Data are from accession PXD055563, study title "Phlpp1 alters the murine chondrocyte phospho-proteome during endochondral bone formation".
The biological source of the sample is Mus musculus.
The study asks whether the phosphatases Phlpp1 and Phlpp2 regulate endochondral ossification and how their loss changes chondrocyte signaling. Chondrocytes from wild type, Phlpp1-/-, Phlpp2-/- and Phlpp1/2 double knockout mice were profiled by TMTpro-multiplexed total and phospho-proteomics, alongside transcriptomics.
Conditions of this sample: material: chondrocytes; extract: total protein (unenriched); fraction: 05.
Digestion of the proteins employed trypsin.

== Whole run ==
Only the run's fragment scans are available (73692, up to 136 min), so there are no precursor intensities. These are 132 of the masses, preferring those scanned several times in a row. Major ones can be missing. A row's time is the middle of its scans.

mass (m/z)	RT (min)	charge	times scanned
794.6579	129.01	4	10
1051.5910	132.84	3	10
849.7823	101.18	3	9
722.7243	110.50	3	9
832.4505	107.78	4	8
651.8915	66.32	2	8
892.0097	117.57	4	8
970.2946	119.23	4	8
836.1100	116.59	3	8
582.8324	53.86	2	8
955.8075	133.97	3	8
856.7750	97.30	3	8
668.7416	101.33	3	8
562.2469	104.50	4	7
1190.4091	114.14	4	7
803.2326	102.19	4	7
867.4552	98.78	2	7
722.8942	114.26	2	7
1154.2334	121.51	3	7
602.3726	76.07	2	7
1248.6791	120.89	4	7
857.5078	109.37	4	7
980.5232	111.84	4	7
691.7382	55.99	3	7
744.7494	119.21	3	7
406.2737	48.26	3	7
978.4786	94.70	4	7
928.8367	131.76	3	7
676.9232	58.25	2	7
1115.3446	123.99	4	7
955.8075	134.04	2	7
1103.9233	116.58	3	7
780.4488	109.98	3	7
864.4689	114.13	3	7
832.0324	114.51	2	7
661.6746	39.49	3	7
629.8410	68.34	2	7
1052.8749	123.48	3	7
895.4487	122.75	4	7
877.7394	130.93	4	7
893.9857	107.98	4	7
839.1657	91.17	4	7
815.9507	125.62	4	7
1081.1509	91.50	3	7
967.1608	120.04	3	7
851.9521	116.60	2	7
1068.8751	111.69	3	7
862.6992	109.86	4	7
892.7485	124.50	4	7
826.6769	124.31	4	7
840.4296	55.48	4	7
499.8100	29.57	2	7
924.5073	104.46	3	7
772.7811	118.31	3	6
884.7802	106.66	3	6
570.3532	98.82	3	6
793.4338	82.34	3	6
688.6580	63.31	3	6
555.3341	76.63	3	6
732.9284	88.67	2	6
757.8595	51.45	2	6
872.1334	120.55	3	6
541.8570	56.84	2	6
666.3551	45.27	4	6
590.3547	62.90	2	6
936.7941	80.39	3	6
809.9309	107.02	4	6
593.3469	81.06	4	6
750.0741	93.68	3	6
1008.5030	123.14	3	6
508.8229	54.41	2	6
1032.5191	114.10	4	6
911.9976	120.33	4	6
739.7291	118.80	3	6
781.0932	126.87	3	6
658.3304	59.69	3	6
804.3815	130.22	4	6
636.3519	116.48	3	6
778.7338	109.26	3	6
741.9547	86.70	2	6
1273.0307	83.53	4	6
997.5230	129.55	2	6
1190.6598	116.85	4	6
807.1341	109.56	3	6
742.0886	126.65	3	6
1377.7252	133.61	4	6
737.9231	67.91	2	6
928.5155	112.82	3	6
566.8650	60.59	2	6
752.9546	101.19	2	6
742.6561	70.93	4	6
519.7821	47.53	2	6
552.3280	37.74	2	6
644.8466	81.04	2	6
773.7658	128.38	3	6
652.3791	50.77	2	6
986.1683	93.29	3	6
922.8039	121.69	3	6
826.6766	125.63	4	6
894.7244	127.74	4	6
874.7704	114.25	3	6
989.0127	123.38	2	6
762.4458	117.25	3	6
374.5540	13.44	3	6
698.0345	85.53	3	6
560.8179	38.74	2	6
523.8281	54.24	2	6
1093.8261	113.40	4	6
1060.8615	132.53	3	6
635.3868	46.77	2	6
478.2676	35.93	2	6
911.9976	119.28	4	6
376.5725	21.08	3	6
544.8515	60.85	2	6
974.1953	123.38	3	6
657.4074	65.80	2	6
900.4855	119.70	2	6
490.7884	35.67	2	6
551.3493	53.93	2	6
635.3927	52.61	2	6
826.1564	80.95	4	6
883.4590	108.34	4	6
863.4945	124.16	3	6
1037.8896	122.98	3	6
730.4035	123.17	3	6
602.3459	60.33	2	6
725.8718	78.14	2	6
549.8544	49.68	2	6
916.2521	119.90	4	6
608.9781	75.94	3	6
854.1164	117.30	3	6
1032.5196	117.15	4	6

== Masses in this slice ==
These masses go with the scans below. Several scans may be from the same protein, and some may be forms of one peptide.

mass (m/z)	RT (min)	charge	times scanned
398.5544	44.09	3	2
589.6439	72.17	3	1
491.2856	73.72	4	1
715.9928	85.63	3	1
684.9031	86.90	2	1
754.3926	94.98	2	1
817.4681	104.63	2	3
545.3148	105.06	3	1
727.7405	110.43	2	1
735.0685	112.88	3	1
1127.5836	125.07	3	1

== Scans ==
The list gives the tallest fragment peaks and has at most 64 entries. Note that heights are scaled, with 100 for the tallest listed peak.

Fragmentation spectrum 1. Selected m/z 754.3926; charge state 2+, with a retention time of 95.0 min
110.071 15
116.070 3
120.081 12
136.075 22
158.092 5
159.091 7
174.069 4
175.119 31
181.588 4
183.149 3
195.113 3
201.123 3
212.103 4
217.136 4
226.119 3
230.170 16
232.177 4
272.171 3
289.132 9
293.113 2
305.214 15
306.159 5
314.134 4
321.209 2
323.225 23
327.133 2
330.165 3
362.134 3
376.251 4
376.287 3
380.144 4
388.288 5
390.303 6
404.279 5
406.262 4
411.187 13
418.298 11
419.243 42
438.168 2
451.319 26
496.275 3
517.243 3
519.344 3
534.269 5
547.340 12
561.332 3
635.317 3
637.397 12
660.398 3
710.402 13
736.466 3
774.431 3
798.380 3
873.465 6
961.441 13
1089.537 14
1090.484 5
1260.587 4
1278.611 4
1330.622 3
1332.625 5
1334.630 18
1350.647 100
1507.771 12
Labelled peaks:
ion	m/z
y1 +R	175.119
y2 +M	306.159
y3 +I	419.243
y4 +D	534.269
y5 +T	635.317
y6 +Y	798.380
y7 +Y	961.441
y8 +E	1090.484
b1 +[TMTpro]-L	418.298
b2 +E	547.340
b3 +Y	710.402
b4 +Y	873.465
b6 +TD	1089.537
y1-NH3	158.092
y2-NH3	289.132
y4-NH3	517.243
a1	390.303
a2	519.344
precursor	1507.771
int. TDI	330.165
int. YTD-H2O	362.134
int. YTD	380.144
immonium Y	136.075
tag ion	305.214
Proposed sequence: [TMTpro]-LEYYTDIMR (confidence 99%)
Protein: Plexin-B2 (Plxnb2, B2RXS4)

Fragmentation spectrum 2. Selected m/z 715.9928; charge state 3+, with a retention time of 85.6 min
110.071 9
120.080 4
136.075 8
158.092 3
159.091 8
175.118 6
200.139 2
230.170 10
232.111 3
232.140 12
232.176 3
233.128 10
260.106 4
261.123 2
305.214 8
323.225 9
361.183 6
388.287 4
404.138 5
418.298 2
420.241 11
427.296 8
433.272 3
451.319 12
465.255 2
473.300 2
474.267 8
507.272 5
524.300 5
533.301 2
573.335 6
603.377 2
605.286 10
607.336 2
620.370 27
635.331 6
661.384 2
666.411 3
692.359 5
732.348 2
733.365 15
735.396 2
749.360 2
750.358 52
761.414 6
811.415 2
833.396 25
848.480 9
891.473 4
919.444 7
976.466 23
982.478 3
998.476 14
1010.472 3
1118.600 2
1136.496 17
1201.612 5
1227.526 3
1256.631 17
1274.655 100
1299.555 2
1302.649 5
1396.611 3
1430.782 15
Labelled peaks:
ion	m/z
y1 +R	175.118
y2 +G	232.140
y3 +E	361.183
y4 +I	474.267
y5 +V	573.335
y6 +C[Carbamidomethyl]	733.365
y7 +W	919.444
y8 +G	976.466
y9 +C[Carbamidomethyl]	1136.496
y10 +Y	1299.555
y11 +P	1396.611
b1 +[TMTpro]-D	420.241
b2 +S	507.272
b3 +Q	635.331
b4 +D	750.358
b6 +PY	1010.472
b8 +C[Carbamidomethyl]G	1227.526
y1-NH3	158.092
b4-H2O	732.348
a3	607.336
a6	982.478
int. C[Carbamidomethyl]GW	404.138
immonium Y	136.075
immonium W	159.091
tag ion	305.214
Proposed sequence: [TMTpro]-DSQDPYC[Carbamidomethyl]GWC[Carbamidomethyl]VIEGR (confidence 99%)
Protein: Plexin-B2 (Plxnb2, B2RXS4)
Likely also present: [TMTpro]-QLDTEINLHLNTK[TMTpro], charge 3, m/z 716.41; its peaks: y1 451.319, b3 661.384, y3 666.411, b5 891.473, b7 1118.600

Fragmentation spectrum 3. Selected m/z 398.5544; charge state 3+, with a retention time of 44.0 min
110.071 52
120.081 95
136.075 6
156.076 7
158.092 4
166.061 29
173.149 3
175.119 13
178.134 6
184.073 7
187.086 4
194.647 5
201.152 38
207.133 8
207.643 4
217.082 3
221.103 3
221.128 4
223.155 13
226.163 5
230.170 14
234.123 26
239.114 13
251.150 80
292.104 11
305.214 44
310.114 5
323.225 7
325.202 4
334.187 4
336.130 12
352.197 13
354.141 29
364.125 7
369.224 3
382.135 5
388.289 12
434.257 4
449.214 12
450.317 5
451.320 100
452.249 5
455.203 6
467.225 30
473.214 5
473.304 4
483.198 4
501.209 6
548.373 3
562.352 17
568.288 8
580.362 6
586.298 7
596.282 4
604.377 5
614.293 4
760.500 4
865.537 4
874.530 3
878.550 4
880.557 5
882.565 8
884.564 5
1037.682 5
Labelled peaks:
ion	m/z
y1 +K[TMTpro]	451.320
y1 2+	226.163
y2 +E	580.362
b2 +IH	251.150
b3 +T	352.197
b4 +D	467.225
b5 +F	614.293
y2-H2O	562.352
b3-H2O	334.187
b4-H2O	449.214
b5-H2O	596.282
a2	223.155
a5	586.298
int. TD	217.082
int. HT-H2O	221.103
int. HT	239.114
int. HTD-H2O	336.130
int. HTD	354.141
int. HTDF	501.209
immonium H	110.071
immonium F	120.081
tag ion	305.214
Proposed sequence: IHTDFEK[TMTpro] (confidence 95%)
Protein: Obg-like ATPase 1 (Ola1, Q9CZ30)

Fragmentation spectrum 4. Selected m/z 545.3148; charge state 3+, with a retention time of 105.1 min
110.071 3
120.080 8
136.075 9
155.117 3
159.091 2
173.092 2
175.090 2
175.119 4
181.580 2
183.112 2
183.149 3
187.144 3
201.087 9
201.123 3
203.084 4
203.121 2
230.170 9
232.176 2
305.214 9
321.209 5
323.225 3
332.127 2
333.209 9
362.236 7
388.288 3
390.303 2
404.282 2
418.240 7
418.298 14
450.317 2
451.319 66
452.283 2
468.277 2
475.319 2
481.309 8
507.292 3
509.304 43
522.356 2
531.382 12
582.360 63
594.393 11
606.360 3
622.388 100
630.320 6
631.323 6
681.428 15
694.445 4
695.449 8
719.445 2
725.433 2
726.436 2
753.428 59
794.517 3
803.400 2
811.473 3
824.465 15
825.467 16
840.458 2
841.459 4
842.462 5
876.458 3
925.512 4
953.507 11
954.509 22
Labelled peaks:
ion	m/z
y1 +K[TMTpro]	451.319
y2 +M	582.360
y3 +V	681.428
b1 +[TMTpro]-G	362.236
b2 +F	509.304
b3 +I	622.388
b4 +M	753.428
b5 +A	824.465
b6 +E	953.507
a2	481.309
a3	594.393
a4	725.433
a6	925.512
int. AE-CO	173.092
int. MA-CO	175.090
int. AE	201.087
int. MA	203.084
int. MAE	332.127
immonium F	120.080
tag ion	305.214
Proposed sequence: [TMTpro]-GFIMAEVMK[TMTpro] (confidence 99%)
Protein: Obg-like ATPase 1 (Ola1, Q9CZ30)

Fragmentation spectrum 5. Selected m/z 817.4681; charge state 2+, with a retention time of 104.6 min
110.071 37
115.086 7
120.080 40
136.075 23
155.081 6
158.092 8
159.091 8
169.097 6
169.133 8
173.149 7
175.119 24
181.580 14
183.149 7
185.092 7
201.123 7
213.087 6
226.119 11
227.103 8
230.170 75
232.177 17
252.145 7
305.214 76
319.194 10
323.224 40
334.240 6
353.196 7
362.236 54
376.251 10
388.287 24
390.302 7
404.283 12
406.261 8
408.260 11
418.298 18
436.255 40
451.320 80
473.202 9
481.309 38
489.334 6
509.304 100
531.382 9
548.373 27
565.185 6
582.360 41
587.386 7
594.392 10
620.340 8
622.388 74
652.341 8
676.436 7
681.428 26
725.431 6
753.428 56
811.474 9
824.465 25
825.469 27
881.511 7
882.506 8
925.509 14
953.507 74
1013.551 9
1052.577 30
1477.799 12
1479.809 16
The same neutral mass as scan 4, at another charge and at about the same time. Shared peaks include that scan's b2, b3, b4, b5, b6, y1, y2 and y3.
Labelled peaks:
ion	m/z
y1 +K[TMTpro]	451.320
y2 +M	582.360
y3 +V	681.428
y5 +AE	881.511
b1 +[TMTpro]-G	362.236
b2 +F	509.304
b3 +I	622.388
b4 +M	753.428
b5 +A	824.465
b6 +E	953.507
b7 +V	1052.577
a1	334.240
a2	481.309
a3	594.392
a4	725.431
a6	925.509
immonium F	120.080
tag ion	305.214
b5 isotope	825.469
y5 isotope	882.506
Proposed sequence: [TMTpro]-GFIMAEVMK[TMTpro] (confidence 99%)
Protein: Obg-like ATPase 1 (Ola1, Q9CZ30)

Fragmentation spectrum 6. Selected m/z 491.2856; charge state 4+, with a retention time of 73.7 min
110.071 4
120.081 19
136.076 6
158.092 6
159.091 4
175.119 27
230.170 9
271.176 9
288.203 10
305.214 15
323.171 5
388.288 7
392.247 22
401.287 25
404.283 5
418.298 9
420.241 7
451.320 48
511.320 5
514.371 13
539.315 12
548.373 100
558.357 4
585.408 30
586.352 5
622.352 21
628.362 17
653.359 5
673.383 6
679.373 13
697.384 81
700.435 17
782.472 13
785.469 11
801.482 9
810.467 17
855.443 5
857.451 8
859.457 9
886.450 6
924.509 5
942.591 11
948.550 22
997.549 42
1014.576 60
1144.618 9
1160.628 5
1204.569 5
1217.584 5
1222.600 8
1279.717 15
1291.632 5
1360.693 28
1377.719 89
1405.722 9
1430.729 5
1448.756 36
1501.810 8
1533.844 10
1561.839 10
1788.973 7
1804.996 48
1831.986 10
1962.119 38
Labelled peaks:
ion	m/z
y1 +R	175.119
y2 +L	288.203
y3 +I	401.287
y4 +I	514.371
y5 +A	585.408
y6 +D	700.435
y7 +T	801.482
y8 +F	948.550
y10 +PD	1160.628
y13 +GQR	1501.810
b6	1014.576
b9 +FTD	1377.719
b10 +A	1448.756
b11 +I	1561.839
y1-NH3	158.092
y2-NH3	271.176
b4-NH3	785.469
b6-NH3	997.549
b7-NH3	1144.618
b9-NH3	1360.693
a11	1533.844
precursor	1962.119
immonium F	120.081
tag ion	305.214
Proposed sequence: [TMTpro]-RGQRPDFTDAIILR (confidence 99%)
Protein: Developmentally-regulated GTP-binding protein 2 (Drg2, Q9QXB9)

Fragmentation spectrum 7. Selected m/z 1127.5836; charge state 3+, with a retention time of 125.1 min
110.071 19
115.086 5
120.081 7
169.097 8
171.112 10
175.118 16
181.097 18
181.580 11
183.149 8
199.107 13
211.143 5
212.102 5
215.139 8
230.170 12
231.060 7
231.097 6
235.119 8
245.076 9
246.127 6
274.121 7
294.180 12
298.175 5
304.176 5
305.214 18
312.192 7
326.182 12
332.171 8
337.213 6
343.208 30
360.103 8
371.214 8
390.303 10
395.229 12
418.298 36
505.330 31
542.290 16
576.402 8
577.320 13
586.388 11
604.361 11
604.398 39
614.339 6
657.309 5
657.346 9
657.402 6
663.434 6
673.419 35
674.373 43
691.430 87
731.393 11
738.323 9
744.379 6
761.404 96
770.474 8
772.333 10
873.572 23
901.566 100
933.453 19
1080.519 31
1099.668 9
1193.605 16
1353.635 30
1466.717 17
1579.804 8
Labelled peaks:
ion	m/z
y1 +R	175.118
y3 +PA	343.208
y5 +PH	577.320
y6 +P	674.373
y7 +S	761.404
y9 +GD	933.453
y10 +F	1080.519
y11 +L	1193.605
y12 +C[Carbamidomethyl]	1353.635
y13 +L	1466.717
y14 +L	1579.804
b1 +[TMTpro]-L	418.298
b2 +S	505.330
b3 +V	604.398
b4 +S	691.430
b6 +PL	901.566
b8 +PT	1099.668
y3-NH3	326.182
y6-NH3	657.346
y7-NH3	744.379
b3-H2O	586.388
b4-H2O	673.419
b5-H2O	770.474
a1	390.303
a3	576.402
a4	663.434
a6	873.572
int. PA	169.097
int. PT-CO	171.112
int. PT-H2O	181.097
int. PL-CO	183.149
int. PT	199.107
int. PL	211.143
int. TL	215.139
int. DD	231.060
int. TE	231.097
int. PH	235.119
int. ED	245.076
int. LC[Carbamidomethyl]-CO	246.127
int. LC[Carbamidomethyl]	274.121
int. LPT-H2O	294.180
int. SPL	298.175
int. LPT	312.192
int. PPH	332.171
int. EDD	360.103
int. SPLP	395.229
int. PTLTED	657.309
immonium H	110.071
immonium F	120.081
tag ion	305.214
Proposed sequence: [TMTpro]-LSVSPLPTLTEDDELLC[Carbamidomethyl]LFGDSPPHPAR (confidence 99%)
Protein: Plexin-B2 (Plxnb2, B2RXS4)

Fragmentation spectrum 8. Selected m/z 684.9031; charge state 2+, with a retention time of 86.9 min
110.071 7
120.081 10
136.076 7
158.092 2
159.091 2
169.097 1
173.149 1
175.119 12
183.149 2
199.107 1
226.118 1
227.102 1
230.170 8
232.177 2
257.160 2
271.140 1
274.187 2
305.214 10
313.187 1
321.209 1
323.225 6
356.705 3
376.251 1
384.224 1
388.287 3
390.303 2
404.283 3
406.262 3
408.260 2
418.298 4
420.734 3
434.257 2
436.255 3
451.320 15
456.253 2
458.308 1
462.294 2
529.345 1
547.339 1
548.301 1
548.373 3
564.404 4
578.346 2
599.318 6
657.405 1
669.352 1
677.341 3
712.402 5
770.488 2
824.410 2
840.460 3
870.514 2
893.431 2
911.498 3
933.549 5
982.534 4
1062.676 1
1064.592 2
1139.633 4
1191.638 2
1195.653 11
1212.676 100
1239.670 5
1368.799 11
Labelled peaks:
ion	m/z
y1 +R	175.119
y2 +V	274.187
y4 +AI	458.308
y5 +A	529.345
y6 +Q	657.405
y7 +L	770.488
y8 +Y	933.549
b1 +[TMTpro]-M	436.255
b2 +Y	599.318
b3 +L	712.402
b4 +Q	840.460
b5 +A	911.498
b6 +A	982.534
y1-NH3	158.092
y2-NH3	257.160
a1	408.260
precursor	1368.799
immonium Y	136.076
tag ion	305.214
Proposed sequence: [TMTpro]-MYLQAAIVR (confidence 99%)
Protein: Cullin-2 (Cul2, Q9D4H8)

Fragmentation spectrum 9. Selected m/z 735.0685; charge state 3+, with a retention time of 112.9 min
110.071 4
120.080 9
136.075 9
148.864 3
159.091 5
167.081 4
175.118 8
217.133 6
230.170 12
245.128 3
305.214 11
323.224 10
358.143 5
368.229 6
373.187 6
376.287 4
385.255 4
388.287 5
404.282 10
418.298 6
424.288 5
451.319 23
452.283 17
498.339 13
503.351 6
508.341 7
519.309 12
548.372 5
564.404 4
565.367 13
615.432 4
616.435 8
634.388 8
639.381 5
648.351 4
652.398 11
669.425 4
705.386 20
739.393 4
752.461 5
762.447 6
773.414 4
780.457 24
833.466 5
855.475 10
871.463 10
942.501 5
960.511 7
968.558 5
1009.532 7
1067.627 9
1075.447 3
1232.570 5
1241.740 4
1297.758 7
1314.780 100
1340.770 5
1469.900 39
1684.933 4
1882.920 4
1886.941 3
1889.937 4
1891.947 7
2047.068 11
Labelled peaks:
ion	m/z
y1 +K[TMTpro]	451.319
b8	1232.570
immonium F	120.080
immonium Y	136.075
tag ion	305.214
Proposed sequence: [TMTpro]-NYIVEDGDIIFFK[TMTpro] with a sodium ion in place of a proton (+21.982 Da) (unlocalised) (confidence 25%)
Protein: Obg-like ATPase 1 (Ola1, Q9CZ30), if the peptide is right

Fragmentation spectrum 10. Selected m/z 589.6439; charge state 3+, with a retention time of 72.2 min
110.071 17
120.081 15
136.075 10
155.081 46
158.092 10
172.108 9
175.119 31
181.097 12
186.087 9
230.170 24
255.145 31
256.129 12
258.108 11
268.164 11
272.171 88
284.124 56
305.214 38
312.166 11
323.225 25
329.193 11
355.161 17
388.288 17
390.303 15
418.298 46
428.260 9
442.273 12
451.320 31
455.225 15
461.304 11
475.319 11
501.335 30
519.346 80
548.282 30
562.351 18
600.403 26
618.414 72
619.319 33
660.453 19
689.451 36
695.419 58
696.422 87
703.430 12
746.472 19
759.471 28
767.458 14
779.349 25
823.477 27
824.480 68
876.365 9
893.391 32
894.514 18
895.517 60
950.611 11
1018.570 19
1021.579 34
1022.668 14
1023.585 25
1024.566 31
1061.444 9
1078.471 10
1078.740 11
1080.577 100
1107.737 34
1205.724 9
Labelled peaks:
ion	m/z
y1 +R	175.119
y2 +P	272.171
y4 +FE	548.282
y5 +A	619.319
y6 +C[Carbamidomethyl]	779.349
y7 +N	893.391
y9 +GQ	1078.471
b1 +[TMTpro]-I	418.298
b2 +T	519.346
b3 +V	618.414
b4 +A	689.451
b5 +G	746.472
y1-NH3	158.092
y2-NH3	255.145
y7-NH3	876.365
y9-NH3	1061.444
b2-H2O	501.335
b3-H2O	600.403
a1	390.303
immonium F	120.081
tag ion	305.214
Proposed sequence: [TMTpro]-ITVAGQNC[Carbamidomethyl]AFEPR (confidence 99%)
Protein: Plexin-B2 (Plxnb2, B2RXS4)

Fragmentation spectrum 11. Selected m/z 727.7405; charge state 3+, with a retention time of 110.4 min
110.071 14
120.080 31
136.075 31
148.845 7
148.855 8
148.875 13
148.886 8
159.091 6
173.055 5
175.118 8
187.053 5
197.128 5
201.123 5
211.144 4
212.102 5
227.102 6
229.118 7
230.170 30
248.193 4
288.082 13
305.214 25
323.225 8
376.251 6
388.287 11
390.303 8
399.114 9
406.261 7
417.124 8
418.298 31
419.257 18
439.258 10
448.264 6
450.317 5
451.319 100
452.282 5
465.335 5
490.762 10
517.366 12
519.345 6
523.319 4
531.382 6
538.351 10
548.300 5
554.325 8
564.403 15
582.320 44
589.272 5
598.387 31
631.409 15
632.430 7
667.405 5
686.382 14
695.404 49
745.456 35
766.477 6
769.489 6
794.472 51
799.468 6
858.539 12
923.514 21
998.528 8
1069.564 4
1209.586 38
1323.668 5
Labelled peaks:
ion	m/z
y1 +K[TMTpro]	451.319
y2 +F	598.387
y3 +F	745.456
y4 +I	858.539
b1 +[TMTpro]-N	419.257
b2 +Y	582.320
b3 +I	695.404
b4 +V	794.472
b5 +E	923.514
b9	1323.668
a2	554.325
a3	667.405
a4	766.477
int. DG	173.055
int. VE-CO	201.123
int. VE	229.118
int. DGD	288.082
int. EDGD	417.124
immonium F	120.080
immonium Y	136.075
tag ion	305.214
Proposed sequence: [TMTpro]-NYIVEDGDIIFFK[TMTpro] (confidence 99%)
Protein: Obg-like ATPase 1 (Ola1, Q9CZ30)

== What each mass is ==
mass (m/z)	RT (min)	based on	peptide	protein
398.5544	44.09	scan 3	IHTDFEK[TMTpro]	Ola1
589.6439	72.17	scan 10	[TMTpro]-ITVAGQNC[Carbamidomethyl]AFEPR	Plxnb2
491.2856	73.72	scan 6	[TMTpro]-RGQRPDFTDAIILR	Drg2
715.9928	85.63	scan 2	[TMTpro]-DSQDPYC[Carbamidomethyl]GWC[Carbamidomethyl]VIEGR	Plxnb2
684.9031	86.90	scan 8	[TMTpro]-MYLQAAIVR	Cul2
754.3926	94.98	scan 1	[TMTpro]-LEYYTDIMR	Plxnb2
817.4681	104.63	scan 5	[TMTpro]-GFIMAEVMK[TMTpro]	Ola1
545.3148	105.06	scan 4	[TMTpro]-GFIMAEVMK[TMTpro]	Ola1
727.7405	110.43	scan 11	[TMTpro]-NYIVEDGDIIFFK[TMTpro]	Ola1
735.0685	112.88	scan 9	[TMTpro]-NYIVEDGDIIFFK[TMTpro], carrying a sodium ion in place of a proton (+21.982 Da) at an undetermined site (only a guess)	Ola1, if the peptide is right
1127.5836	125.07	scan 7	[TMTpro]-LSVSPLPTLTEDDELLC[Carbamidomethyl]LFGDSPPHPAR	Plxnb2

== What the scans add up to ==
- Scans 1, 2, 7 and 10: 4 peptides of Plexin-B2 (Plxnb2, B2RXS4). These scans cover residues 482-496, 541-568, 841-853 and 1366-1374 of its 1842 residues.
- Scans 3, 4, 5 and 11: 3 peptides of Obg-like ATPase 1 (Ola1, Q9CZ30). These scans cover residues 334-349 and 374-386 of its 396 residues. Scan 9 may belong here too.